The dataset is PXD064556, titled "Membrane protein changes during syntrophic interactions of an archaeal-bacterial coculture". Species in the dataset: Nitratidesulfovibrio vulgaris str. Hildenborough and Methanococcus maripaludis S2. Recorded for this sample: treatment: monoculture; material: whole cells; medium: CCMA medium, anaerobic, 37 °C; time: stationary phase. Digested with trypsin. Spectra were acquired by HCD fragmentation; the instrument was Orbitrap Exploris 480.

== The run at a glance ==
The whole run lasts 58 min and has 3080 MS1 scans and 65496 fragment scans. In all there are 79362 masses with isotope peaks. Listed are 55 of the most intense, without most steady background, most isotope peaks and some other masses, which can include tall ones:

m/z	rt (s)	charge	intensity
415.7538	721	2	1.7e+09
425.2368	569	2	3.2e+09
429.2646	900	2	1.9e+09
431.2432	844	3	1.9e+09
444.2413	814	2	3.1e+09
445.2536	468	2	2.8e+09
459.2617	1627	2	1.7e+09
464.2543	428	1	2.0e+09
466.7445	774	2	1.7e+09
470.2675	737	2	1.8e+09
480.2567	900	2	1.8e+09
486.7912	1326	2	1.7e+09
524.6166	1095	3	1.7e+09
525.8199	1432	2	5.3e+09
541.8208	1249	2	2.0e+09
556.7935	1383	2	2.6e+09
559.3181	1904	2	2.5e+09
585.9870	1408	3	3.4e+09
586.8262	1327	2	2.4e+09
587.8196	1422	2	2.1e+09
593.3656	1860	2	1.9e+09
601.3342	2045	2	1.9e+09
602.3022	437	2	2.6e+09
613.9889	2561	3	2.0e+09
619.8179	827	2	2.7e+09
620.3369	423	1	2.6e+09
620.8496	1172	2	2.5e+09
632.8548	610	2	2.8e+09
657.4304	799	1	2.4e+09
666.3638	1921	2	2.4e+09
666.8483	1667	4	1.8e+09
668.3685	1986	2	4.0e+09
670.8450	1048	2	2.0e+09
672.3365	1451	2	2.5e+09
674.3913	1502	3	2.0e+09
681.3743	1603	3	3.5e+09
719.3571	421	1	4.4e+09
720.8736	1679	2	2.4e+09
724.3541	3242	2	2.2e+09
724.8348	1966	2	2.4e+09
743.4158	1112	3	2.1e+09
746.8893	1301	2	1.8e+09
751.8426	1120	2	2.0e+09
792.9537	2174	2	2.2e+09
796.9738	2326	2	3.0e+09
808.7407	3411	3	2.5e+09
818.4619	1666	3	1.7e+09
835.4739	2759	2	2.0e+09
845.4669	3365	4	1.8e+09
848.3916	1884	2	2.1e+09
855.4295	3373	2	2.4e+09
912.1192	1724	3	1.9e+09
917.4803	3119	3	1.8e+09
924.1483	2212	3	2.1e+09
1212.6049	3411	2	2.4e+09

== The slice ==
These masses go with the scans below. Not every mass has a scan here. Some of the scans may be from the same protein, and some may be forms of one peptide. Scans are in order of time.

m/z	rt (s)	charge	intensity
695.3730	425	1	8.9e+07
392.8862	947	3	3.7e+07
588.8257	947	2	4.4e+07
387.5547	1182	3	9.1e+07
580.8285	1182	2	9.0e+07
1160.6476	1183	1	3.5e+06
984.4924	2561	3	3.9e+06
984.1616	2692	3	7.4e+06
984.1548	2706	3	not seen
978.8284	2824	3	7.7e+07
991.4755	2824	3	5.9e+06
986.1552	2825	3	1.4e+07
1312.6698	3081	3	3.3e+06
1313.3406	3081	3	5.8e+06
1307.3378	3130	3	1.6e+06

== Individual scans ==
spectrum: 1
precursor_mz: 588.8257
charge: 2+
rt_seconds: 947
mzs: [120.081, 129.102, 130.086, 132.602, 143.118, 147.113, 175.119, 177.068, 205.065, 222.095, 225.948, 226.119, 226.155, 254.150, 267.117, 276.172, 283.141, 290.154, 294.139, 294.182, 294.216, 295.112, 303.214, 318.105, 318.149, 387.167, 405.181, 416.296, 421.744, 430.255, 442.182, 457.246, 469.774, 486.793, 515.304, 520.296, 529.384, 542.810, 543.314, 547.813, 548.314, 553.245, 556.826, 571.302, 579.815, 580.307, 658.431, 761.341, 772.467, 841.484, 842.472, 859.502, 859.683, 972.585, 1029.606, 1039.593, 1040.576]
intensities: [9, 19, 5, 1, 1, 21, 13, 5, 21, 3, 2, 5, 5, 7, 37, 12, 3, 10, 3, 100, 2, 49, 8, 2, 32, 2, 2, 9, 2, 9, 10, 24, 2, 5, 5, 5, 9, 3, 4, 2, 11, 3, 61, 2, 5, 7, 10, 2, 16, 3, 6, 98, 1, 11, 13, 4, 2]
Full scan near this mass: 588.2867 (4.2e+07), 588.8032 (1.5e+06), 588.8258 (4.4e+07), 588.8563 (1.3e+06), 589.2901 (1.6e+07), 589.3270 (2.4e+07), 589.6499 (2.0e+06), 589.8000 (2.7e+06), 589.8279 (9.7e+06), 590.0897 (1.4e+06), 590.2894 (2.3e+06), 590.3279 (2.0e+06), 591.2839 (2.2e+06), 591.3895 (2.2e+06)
Annotated peaks: 175.119 y1 +R, 303.214 y2 +K, 416.296 y3 +I, 529.384 y4 +L, 658.431 y5 +E, 772.467 y6 +N, 859.502 y7 +S, 430.255 y7^2+, 972.585 y8 +I, 486.793 y8^2+, 1029.606 y9 +G, 515.304 y9^2+, 205.065 b2 +M(+15.99)G, 318.149 b3 +I, 405.181 b4 +S, 761.341 b7 +NEL, 841.484 y7-H2O, 842.472 y7-NH3, 421.744 y7-NH3^2+, 254.150 b3-CH4SO, 387.167 b4-H2O, 177.068 a2, 290.154 a3, 556.826 precursor-CH4SO^2+, 579.815 precursor-H2O^2+, 580.307 precursor-NH3^2+
Hits:
#1 M(+15.99)GISNELIKR | very high, 99%
Protein: peptidylprolyl isomerase (slyD, Q6LZQ2)

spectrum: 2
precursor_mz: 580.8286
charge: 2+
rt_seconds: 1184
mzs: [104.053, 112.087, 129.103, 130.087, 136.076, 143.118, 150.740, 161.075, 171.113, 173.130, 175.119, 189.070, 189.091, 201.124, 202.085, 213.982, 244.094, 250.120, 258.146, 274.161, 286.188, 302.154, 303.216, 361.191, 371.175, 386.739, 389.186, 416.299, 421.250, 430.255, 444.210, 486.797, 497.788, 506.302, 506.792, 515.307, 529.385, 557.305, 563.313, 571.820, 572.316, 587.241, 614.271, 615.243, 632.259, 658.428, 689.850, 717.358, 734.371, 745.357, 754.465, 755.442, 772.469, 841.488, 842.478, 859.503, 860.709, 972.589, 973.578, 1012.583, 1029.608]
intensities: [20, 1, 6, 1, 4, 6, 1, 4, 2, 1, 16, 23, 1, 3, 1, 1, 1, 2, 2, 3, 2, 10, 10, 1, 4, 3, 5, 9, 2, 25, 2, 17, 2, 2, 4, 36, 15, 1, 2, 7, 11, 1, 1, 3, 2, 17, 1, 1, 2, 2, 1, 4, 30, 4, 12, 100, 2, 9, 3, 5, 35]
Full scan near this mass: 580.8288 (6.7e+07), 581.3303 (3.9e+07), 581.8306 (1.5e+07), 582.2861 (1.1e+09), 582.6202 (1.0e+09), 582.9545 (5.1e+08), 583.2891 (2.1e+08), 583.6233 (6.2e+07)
Relative to scan 1, the neutral mass is about 15.99 Da lighter. The peaks in common include scan 1's y5, y6, y7, y7^2+, y8, y8^2+, y9 and y9^2+. Shifted by that mass: scan 1's b2 to 189.070, b3 to 302.154, b4 to 389.186, b7 to 745.357.
Annotated peaks: 175.119 y1 +R, 303.216 y2 +K, 416.299 y3 +I, 529.385 y4 +L, 658.428 y5 +E, 772.469 y6 +N, 386.739 y6^2+, 859.503 y7 +S, 430.255 y7^2+, 972.589 y8 +I, 486.797 y8^2+, 1029.608 y9 +G, 515.307 y9^2+, 189.070 b2 +MG, 302.154 b3 +I, 389.186 b4 +S, 745.357 b7 +NEL, 286.188 y2-NH3, 754.465 y6-H2O, 755.442 y6-NH3, 841.488 y7-H2O, 842.478 y7-NH3, 421.250 y7-H2O^2+, 1012.583 y9-NH3, 506.302 y9-H2O^2+, 506.792 y9-NH3^2+, 371.175 b4-H2O, 615.243 b6-NH3, 161.075 a2, 274.161 a3, 361.191 a4, 717.358 a7, 571.820 precursor-H2O^2+, 572.316 precursor-NH3^2+, 143.118 GI-CO internal, 171.113 GI internal, 173.130 IS-CO internal, 201.124 IS internal, 202.085 SN internal, 244.094 NE internal, 258.146 GIS internal, 444.210 ISNE internal, 104.053 immonium M, 112.087 immonium R-NH3
Hits:
#1 MGISNELIKR | very high, 99%
Protein: peptidylprolyl isomerase (slyD, Q6LZQ2)

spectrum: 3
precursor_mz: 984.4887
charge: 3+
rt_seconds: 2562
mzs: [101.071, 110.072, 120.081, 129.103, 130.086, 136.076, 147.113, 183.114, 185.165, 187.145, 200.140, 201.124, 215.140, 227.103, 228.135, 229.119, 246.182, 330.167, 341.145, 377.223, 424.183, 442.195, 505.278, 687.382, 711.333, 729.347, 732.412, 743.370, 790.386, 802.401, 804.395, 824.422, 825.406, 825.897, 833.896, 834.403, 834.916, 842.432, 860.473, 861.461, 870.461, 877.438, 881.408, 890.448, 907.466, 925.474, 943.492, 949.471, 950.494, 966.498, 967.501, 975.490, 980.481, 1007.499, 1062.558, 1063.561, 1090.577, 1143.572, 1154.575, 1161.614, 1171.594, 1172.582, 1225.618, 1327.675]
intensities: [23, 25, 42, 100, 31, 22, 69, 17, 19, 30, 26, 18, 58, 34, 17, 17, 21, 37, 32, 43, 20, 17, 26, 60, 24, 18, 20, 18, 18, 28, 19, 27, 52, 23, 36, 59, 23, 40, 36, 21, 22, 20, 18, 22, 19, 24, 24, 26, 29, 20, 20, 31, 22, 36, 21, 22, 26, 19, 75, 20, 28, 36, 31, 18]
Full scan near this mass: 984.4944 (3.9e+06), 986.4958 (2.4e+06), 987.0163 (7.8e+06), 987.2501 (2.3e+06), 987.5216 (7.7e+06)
Annotated peaks: 147.113 y1 +K, 246.182 y2 +V, 377.223 y3 +M, 505.278 y4 +Q, 732.412 y6 +NL, 860.473 y7 +Q, 1007.499 y8 +M(+15.99), 1154.575 y9 +F, 1225.618 y10 +A, 833.896 y14^2+, 890.448 y15^2+ +L, 215.140 b2 +IT, 743.370 b7, 842.432 b8 +V, 1171.594 b11 +TLD, 129.103 y1-H2O, 130.086 y1-NH3, 1090.577 y9-CH4SO, 1161.614 y10-CH4SO, 824.422 b8-H2O, 825.406 b8-NH3, 925.474 b9-H2O, 187.145 a2, 183.114 VT-H2O internal, 200.140 NL-CO internal, 201.124 VT internal, 227.103 PE internal, 228.135 NL internal, 229.119 ID internal, 330.167 TID internal, 341.145 PEN internal, 442.195 PENT internal, 101.071 immonium Q, 120.081 immonium F, 834.403 y14^2+ isotope
Hits:
#1 ITIDGENVTLDLPENTAFM(+15.99)QNLQMVK with an M+1 precursor | low, 55%
#2 ITIDGENVTLDLPEN(+0.98)TAFM(+15.99)QNLQMVK | low, 45%
Protein: peptidylprolyl isomerase (slyD, Q6LZQ2)

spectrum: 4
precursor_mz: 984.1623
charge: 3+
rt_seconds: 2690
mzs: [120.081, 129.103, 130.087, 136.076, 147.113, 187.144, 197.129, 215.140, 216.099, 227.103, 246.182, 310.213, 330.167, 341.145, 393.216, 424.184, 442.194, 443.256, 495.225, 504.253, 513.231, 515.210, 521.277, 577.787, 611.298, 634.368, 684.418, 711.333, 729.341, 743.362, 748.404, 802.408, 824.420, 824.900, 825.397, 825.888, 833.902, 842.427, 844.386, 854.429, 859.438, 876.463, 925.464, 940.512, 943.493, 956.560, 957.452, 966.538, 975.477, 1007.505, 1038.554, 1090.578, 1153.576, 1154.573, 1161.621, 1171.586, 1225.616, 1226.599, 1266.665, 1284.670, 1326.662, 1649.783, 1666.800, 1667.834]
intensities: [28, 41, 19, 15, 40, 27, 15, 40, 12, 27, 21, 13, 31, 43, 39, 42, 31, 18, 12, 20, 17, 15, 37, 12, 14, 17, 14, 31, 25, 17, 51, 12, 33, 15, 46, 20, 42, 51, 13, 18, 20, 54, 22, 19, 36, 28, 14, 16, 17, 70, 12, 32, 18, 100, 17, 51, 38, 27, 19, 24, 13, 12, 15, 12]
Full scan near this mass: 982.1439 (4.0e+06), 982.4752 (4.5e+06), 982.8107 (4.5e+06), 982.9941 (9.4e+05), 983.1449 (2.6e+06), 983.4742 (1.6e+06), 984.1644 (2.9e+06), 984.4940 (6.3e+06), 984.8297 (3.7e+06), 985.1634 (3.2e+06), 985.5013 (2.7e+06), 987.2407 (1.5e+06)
Annotated peaks: 147.113 y1 +K, 246.182 y2 +V, 393.216 y3 +M(+15.99), 521.277 y4 +Q, 748.404 y6 +NL, 876.463 y7 +Q, 1007.505 y8 +M, 504.253 y8^2+, 1154.573 y9 +F, 577.787 y9^2+, 1225.616 y10 +A, 1326.662 y11 +T, 1666.800 y14 +PEN, 833.902 y14^2+, 215.140 b2 +IT, 443.256 b4 +ID, 743.362 b7 +GEN, 842.427 b8 +V, 1171.586 b11 +TLD, 1284.670 b12 +L, 129.103 y1-H2O, 130.087 y1-NH3, 859.438 y7-NH3, 1090.578 y9-CH4SO, 1649.783 y14-NH3, 824.900 y14-H2O^2+, 197.129 b2-H2O, 310.213 b3-H2O, 824.420 b8-H2O, 825.397 b8-NH3, 925.464 b9-H2O, 1038.554 b10-H2O, 1153.576 b11-H2O, 1266.665 b12-H2O, 187.144 a2, 216.099 NT internal, 227.103 PE internal, 330.167 TID internal, 341.145 PEN internal, 442.194 PENT internal, 513.231 PENTA internal, 120.081 immonium F
Hits:
#1 ITIDGENVTLDLPENTAFMQNLQM(+15.99)VK | very high, 99%
Protein: peptidylprolyl isomerase (slyD, Q6LZQ2)

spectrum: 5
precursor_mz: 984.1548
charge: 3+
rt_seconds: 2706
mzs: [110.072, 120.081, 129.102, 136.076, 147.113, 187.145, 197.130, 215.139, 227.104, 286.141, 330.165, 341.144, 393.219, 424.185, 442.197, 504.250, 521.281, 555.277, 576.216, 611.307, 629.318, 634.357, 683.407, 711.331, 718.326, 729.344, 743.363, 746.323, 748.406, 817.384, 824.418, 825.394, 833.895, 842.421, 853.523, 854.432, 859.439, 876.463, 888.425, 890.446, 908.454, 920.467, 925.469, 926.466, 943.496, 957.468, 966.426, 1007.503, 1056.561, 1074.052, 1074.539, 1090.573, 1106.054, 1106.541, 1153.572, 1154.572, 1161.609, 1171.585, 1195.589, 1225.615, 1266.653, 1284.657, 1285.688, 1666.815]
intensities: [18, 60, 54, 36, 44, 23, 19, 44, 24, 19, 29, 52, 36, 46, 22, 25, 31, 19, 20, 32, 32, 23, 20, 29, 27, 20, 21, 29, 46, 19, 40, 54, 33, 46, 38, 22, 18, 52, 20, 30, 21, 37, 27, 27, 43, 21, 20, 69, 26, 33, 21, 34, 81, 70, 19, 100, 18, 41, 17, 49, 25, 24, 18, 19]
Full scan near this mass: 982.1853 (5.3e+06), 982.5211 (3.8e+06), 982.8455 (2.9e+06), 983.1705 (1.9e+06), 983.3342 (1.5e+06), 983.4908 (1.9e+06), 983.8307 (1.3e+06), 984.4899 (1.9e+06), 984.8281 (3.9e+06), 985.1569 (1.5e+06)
Same precursor as scan 4 and at about the same time. Shared peaks include scan 4's y6, y7, y8, y8^2+, y9, y10, y14 and y14^2+.
Annotated peaks: 147.113 y1 +K, 393.219 y3 +M(+15.99)V, 521.281 y4 +Q, 634.357 y5 +L, 748.406 y6 +N, 876.463 y7 +Q, 1007.503 y8 +M, 504.250 y8^2+, 1154.572 y9 +F, 1225.615 y10 +A, 1666.815 y14, 833.895 y14^2+, 890.446 y15^2+ +L, 215.139 b2 +IT, 629.318 b6, 743.363 b7 +N, 842.421 b8 +V, 1056.561 b10 +TL, 1171.585 b11 +D, 1284.657 b12 +L, 129.102 y1-H2O, 859.439 y7-NH3, 1090.573 y9-CH4SO, 1161.609 y10-CH4SO, 197.130 b2-H2O, 611.307 b6-H2O, 824.418 b8-H2O, 825.394 b8-NH3, 925.469 b9-H2O, 1153.572 b11-H2O, 1266.653 b12-H2O, 187.145 a2, 227.104 PE internal, 286.141 IDG internal, 330.165 TID internal, 341.144 PEN internal, 442.197 PENT internal, 120.081 immonium F, 926.466 b9-H2O isotope
Hits:
#1 ITIDGENVTLDLPENTAFMQNLQM(+15.99)VK | very high, 99%
Protein: peptidylprolyl isomerase (slyD, Q6LZQ2)

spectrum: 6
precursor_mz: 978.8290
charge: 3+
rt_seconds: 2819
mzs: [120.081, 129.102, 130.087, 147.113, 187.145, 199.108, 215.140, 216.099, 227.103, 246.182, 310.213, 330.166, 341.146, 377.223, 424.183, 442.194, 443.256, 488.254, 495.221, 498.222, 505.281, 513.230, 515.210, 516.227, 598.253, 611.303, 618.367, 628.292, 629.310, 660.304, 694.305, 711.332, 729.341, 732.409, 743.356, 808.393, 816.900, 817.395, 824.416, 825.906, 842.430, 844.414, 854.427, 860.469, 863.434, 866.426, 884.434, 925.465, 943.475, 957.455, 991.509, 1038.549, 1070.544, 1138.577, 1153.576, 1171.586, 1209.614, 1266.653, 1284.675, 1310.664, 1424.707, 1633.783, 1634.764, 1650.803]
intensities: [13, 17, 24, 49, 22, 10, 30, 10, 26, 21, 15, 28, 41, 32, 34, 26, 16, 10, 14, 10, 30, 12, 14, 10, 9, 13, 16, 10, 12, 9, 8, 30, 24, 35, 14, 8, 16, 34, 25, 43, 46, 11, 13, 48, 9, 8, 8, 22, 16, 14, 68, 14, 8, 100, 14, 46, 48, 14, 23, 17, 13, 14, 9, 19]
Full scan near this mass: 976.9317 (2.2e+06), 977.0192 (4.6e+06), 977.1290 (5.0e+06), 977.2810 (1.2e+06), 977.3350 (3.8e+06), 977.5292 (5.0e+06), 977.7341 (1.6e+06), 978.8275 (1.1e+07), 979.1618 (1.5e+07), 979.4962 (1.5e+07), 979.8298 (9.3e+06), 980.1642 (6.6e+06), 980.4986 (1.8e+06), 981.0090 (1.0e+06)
Against scan 5, this peptide measures about 15.98 Da lighter. Shared peaks include scan 5's b2, b6, b7, b8, b11, b12 and y1. Moved by the same mass: scan 5's y5 to 618.367, y7 to 860.469, y8 to 991.509, y9 to 1138.577, y10 to 1209.614.
Annotated peaks: 147.113 y1 +K, 246.182 y2 +V, 377.223 y3 +M, 505.281 y4 +Q, 618.367 y5 +L, 732.409 y6 +N, 860.469 y7 +Q, 991.509 y8 +M, 1138.577 y9 +F, 1209.614 y10 +A, 1310.664 y11 +T, 1424.707 y12 +N, 1650.803 y14 +PE, 825.906 y14^2+, 1153.576 y20^2+, 215.140 b2 +IT, 443.256 b4 +ID, 629.310 b6 +GE, 743.356 b7 +N, 842.430 b8 +V, 943.475 b9 +T, 1171.586 b11 +LD, 1284.675 b12 +L, 129.102 y1-H2O, 130.087 y1-NH3, 488.254 y4-NH3, 1633.783 y14-NH3, 816.900 y14-H2O^2+, 817.395 y14-NH3^2+, 310.213 b3-H2O, 611.303 b6-H2O, 824.416 b8-H2O, 925.465 b9-H2O, 1038.549 b10-H2O, 1266.653 b12-H2O, 187.145 a2, 199.108 PE-CO internal, 216.099 NT internal, 227.103 PE internal, 330.166 TID internal, 341.146 PEN internal, 442.194 PENT internal, 513.230 PENTA internal, 660.304 PENTAF internal, 120.081 immonium F
Hits:
#1 ITIDGENVTLDLPENTAFMQNLQMVK | very high, 99%
Protein: peptidylprolyl isomerase (slyD, Q6LZQ2)

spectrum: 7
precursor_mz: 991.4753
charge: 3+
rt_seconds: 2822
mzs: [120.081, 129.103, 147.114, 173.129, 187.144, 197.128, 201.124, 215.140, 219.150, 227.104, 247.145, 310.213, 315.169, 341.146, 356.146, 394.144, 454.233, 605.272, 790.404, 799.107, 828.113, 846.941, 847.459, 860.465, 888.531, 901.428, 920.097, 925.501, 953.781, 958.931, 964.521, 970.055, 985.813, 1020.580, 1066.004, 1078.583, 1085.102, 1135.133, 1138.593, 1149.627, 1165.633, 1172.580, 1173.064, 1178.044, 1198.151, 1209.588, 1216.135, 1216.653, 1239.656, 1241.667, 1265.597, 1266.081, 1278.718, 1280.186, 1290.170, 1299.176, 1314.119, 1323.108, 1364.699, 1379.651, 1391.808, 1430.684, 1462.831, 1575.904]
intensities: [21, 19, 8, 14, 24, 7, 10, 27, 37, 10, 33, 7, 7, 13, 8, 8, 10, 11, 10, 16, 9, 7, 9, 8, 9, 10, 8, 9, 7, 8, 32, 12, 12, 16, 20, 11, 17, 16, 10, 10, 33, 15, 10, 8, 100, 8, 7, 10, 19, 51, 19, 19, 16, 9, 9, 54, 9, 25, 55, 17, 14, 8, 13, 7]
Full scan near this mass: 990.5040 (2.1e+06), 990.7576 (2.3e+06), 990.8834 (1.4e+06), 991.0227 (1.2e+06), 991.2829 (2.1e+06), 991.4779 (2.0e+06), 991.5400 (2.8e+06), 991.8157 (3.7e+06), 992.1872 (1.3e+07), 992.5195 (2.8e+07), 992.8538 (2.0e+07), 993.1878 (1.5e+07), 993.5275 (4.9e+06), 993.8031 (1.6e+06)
Annotated peaks: 147.114 y1 +K, 860.465 y7, 1138.593 y9 +FM, 958.931 y16^2+, 1066.004 y18^2+ +TL, 1172.580 y20^2+ +NV, 1265.597 y22^2+ +GE, 1323.108 y23^2+ +D, 1379.651 y24^2+ +I, 920.097 y24^3+, 953.781 y25^3+ +T, 215.140 b2 +IT, 129.103 y1-H2O, 1314.119 y23-H2O^2+, 197.128 b2-H2O, 310.213 b3-H2O, 187.144 a2, 985.813 precursor-NH3^3+, 315.169 NVT internal, 341.146 PEN internal, 454.233 LPEN internal, 120.081 immonium F
Hits:
#1 ITIDGENVTLDLPENTAFMQNLQMVK + a calcium ion in place of two protons (+37.947 Da) (site open) | low, 40%
#2 none of these | low, 60%
Protein: peptidylprolyl isomerase (slyD, Q6LZQ2), if the peptide is right

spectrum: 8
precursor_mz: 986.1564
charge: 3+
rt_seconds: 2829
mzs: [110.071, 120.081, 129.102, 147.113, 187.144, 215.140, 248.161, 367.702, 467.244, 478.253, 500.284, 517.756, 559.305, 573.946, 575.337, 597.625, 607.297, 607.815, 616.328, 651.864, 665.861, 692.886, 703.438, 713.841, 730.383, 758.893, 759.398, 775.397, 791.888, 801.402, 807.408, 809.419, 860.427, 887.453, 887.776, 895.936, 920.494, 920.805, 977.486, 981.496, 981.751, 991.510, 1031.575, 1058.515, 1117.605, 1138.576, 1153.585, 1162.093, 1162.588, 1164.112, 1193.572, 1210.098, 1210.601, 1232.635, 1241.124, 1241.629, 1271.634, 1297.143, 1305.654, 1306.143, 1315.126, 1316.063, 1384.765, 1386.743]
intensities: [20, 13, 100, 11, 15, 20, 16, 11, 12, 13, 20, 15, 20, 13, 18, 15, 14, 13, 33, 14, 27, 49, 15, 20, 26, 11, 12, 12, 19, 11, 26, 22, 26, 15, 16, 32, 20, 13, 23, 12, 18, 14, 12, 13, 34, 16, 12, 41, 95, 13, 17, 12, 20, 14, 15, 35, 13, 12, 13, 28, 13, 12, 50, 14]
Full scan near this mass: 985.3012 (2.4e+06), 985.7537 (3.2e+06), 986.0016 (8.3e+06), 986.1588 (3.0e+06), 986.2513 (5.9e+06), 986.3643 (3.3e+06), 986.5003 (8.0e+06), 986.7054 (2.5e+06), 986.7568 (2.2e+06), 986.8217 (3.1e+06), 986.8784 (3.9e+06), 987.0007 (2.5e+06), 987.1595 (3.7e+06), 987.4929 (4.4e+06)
Annotated peaks: 147.113 y1 +K, 991.510 y8, 1138.576 y9 +F, 1315.126 y23^2+, 215.140 b2 +IT, 1193.572 b11, 129.102 y1-H2O, 187.144 a2, 120.081 immonium F
Hits:
#1 ITIDGENVTLDLPENTAFMQNLQMVK with a sodium ion in place of a proton (+21.982 Da); the site is not settled | low, 40%
#2 none of these | low, 60%
Protein: peptidylprolyl isomerase (slyD, Q6LZQ2), if the peptide is right

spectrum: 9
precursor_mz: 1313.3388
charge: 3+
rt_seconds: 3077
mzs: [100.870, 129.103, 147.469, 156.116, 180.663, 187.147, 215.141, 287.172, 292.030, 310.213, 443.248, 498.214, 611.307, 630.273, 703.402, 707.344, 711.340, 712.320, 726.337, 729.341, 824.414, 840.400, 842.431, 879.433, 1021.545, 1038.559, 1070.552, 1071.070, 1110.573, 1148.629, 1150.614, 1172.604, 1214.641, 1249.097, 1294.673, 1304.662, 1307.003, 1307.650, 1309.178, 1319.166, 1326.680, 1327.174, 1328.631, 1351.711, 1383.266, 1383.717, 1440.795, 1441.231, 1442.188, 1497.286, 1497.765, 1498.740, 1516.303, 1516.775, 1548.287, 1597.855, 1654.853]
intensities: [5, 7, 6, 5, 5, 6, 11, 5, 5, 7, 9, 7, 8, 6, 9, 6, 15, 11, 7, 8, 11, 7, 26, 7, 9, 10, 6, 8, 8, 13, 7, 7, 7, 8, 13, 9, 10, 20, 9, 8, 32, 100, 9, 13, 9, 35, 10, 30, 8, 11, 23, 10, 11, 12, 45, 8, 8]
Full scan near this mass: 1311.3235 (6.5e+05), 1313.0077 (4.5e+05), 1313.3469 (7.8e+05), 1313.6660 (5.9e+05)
Annotated peaks: 187.147 y3^2+ +LIK, 703.402 y6 +SNE, 1148.629 y10, 1070.552 y18^2+, 1327.174 y23^2+, 1383.717 y24^2+ +L, 1441.231 y25^2+ +D, 1497.765 y26^2+ +L, 1548.287 y27^2+ +T, 1597.855 y28^2+ +V, 1654.853 y29^2+ +N, 215.141 b2 +IT, 443.248 b4 +ID, 842.431 b8, 129.103 y1-H2O, 1351.711 y24-CH4SO^2+, 310.213 b3-H2O, 611.307 b6-H2O, 726.337 b7-NH3, 824.414 b8-H2O, 1038.559 b10-H2O, 1307.003 precursor-H2O^3+
Hits:
#1 ITIDGENVTLDLPEN(+0.98)TAFMQNLQMVKM(+15.99)GISNELIK with an M+1 precursor | low, 45%
#2 ITIDGENVTLDLPENTAFMQN(+0.98)LQMVKM(+15.99)GISNELIK with an M+1 precursor | very low, 30%
#3 ITIDGENVTLDLPENTAFMQNLQ(+0.98)MVKM(+15.99)GISNELIK with an M+1 precursor | very low, 5%
#4 ITIDGENVTLDLPENTAFMQ(+0.98)NLQMVKM(+15.99)GISNELIK with an M+1 precursor | very low, 5%
Protein: peptidylprolyl isomerase (slyD, Q6LZQ2)

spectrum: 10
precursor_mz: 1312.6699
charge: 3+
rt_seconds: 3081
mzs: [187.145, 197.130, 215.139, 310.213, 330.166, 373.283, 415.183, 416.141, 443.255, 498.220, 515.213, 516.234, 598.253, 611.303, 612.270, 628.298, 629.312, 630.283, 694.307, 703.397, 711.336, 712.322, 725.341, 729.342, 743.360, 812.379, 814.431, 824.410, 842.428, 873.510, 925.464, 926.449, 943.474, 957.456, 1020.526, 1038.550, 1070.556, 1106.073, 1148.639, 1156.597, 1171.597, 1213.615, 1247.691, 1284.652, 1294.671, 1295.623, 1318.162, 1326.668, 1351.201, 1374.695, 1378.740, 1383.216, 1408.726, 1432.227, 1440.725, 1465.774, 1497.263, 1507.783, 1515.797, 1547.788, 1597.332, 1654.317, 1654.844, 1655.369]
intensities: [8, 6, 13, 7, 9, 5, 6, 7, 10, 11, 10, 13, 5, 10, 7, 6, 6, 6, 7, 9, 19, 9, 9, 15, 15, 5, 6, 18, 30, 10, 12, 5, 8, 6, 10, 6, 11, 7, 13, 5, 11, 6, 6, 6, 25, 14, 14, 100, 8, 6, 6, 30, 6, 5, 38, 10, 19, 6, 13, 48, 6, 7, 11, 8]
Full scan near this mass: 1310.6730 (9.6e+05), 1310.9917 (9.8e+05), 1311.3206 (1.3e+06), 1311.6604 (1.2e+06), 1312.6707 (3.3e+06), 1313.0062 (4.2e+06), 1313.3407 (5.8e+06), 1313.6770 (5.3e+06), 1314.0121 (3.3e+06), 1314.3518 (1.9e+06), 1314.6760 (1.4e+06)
Against scan 4, this peptide measures about 985.52 Da heavier. The peaks in common include scan 4's b2, b4, b7, b8 and b11. Shifted by that mass, divided by the ion's charge: scan 4's y3 to 1378.740 (y12 here), y9^2+ to 1070.556 (y18^2+ here), y14^2+ to 1326.668 (y23^2+ here).
Annotated peaks: 373.283 y3 +LIK, 187.145 y3^2+, 703.397 y6 +SNE, 873.510 y8 +GI, 1148.639 y10 +KM(+15.99), 1247.691 y11 +V, 1378.740 y12 +M, 1070.556 y18^2+, 1106.073 y19^2+ +A, 1156.597 y20^2+ +T, 1213.615 y21^2+ +N, 1326.668 y23^2+ +PE, 1383.216 y24^2+ +L, 1440.725 y25^2+ +D, 1497.263 y26^2+ +L, 1547.788 y27^2+ +T, 1597.332 y28^2+ +V, 215.139 b2 +IT, 443.255 b4 +ID, 629.312 b6 +GE, 743.360 b7 +N, 842.428 b8 +V, 943.474 b9 +T, 1171.597 b11 +LD, 1294.671 y23-CH4SO^2+, 1318.162 y23-NH3^2+, 1351.201 y24-CH4SO^2+, 1374.695 y24-NH3^2+, 1408.726 y25-CH4SO^2+, 1432.227 y25-NH3^2+, 1515.797 y27-CH4SO^2+, 197.130 b2-H2O, 310.213 b3-H2O, 611.303 b6-H2O, 725.341 b7-H2O, 824.410 b8-H2O, 925.464 b9-H2O, 926.449 b9-NH3, 1038.550 b10-H2O, 814.431 a8, 330.166 TID internal, 415.183 IDGE internal, 416.141 DGEN internal
Hits:
#1 ITIDGENVTLDLPENTAFMQNLQMVKM(+15.99)GISNELIK | very high, 99%
Protein: peptidylprolyl isomerase (slyD, Q6LZQ2)

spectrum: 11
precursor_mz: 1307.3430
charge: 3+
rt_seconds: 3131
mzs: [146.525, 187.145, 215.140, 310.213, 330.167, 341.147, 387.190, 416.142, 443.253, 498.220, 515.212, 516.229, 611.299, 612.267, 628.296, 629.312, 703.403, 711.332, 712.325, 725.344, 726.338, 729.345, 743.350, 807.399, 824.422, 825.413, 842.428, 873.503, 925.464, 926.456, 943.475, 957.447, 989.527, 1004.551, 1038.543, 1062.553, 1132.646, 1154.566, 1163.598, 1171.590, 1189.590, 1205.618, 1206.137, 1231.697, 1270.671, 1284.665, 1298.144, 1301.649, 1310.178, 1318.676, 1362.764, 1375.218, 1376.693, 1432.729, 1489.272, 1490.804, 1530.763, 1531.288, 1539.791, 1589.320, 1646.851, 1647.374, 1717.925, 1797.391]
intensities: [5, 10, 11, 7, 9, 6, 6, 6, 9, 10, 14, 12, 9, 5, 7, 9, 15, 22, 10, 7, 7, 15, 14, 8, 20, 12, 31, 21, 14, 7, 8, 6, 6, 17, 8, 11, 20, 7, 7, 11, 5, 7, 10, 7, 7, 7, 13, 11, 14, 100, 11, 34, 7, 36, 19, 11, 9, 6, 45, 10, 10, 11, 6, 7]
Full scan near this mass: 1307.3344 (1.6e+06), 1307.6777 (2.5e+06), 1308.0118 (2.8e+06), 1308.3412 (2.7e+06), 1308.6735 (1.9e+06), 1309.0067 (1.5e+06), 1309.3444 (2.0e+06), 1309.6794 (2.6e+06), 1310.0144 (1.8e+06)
Compared with scan 10, the neutral mass is about 15.98 Da lighter. Shared peaks include scan 10's b6, b7, b8, b9, b11, y3^2+, y6 and y8. Moved by the same mass, divided by the ion's charge: that scan's y10 to 1132.646, y11 to 1231.697, y12 to 1362.764, y18^2+ to 1062.553, y21^2+ to 1205.618.
Annotated peaks: 187.145 y3^2+ +LIK, 703.403 y6 +SNE, 873.503 y8 +GI, 1004.551 y9 +M, 1132.646 y10 +K, 1231.697 y11 +V, 1362.764 y12 +M, 1490.804 y13 +Q, 1717.925 y15 +NL, 1062.553 y18^2+ +FMQ, 1205.618 y21^2+ +NTA, 1318.676 y23^2+ +PE, 1375.218 y24^2+ +L, 1432.729 y25^2+ +D, 1489.272 y26^2+ +L, 1539.791 y27^2+ +T, 1589.320 y28^2+ +V, 215.140 b2 +IT, 443.253 b4 +ID, 629.312 b6 +GE, 743.350 b7 +N, 842.428 b8 +V, 943.475 b9 +T, 1171.590 b11 +LD, 1284.665 b12 +L, 1310.178 y23-NH3^2+, 1530.763 y27-H2O^2+, 1531.288 y27-NH3^2+, 310.213 b3-H2O, 611.299 b6-H2O, 725.344 b7-H2O, 726.338 b7-NH3, 824.422 b8-H2O, 825.413 b8-NH3, 925.464 b9-H2O, 926.456 b9-NH3, 1038.543 b10-H2O, 1154.566 b11-NH3, 1301.649 precursor-NH3^3+, 330.167 TID internal, 341.147 PEN internal, 387.190 TIDG internal, 416.142 DGEN internal
Hits:
#1 ITIDGENVTLDLPENTAFMQNLQMVKMGISNELIK | very high, 99%
Protein: peptidylprolyl isomerase (slyD, Q6LZQ2)

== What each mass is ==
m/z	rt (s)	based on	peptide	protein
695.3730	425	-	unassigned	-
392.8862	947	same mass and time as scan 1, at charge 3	M(+15.99)GISNELIKR	slyD
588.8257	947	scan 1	M(+15.99)GISNELIKR	slyD
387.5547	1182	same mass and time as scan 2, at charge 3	MGISNELIKR	slyD
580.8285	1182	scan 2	MGISNELIKR	slyD
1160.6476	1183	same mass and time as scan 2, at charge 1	MGISNELIKR	slyD
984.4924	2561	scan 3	ITIDGENVTLDLPENTAFM(+15.99)QNLQMVK with an M+1 precursor (uncertain)	slyD
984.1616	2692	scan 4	ITIDGENVTLDLPENTAFMQNLQM(+15.99)VK	slyD
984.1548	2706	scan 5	ITIDGENVTLDLPENTAFMQNLQM(+15.99)VK	slyD
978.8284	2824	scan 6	ITIDGENVTLDLPENTAFMQNLQMVK	slyD
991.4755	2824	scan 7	ITIDGENVTLDLPENTAFMQNLQMVK plus a calcium ion in place of two protons (+37.947 Da), site not determined (only a guess)	slyD, if the peptide is right
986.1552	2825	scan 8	ITIDGENVTLDLPENTAFMQNLQMVK, carrying a sodium ion in place of a proton (+21.982 Da) at an undetermined site (only a guess)	slyD, if the peptide is right
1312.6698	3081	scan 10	ITIDGENVTLDLPENTAFMQNLQMVKM(+15.99)GISNELIK	slyD
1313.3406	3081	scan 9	ITIDGENVTLDLPEN(+0.98)TAFMQNLQMVKM(+15.99)GISNELIK with an M+1 precursor (uncertain)	slyD
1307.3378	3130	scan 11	ITIDGENVTLDLPENTAFMQNLQMVKMGISNELIK	slyD

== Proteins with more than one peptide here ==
- Scans 1, 2, 3, 4, 5, 6, 9, 10 and 11: 3 peptides of peptidylprolyl isomerase (slyD, Q6LZQ2). These scans cover residues 173-208 of its 228 residues. Scans 7 and 8 may belong here too.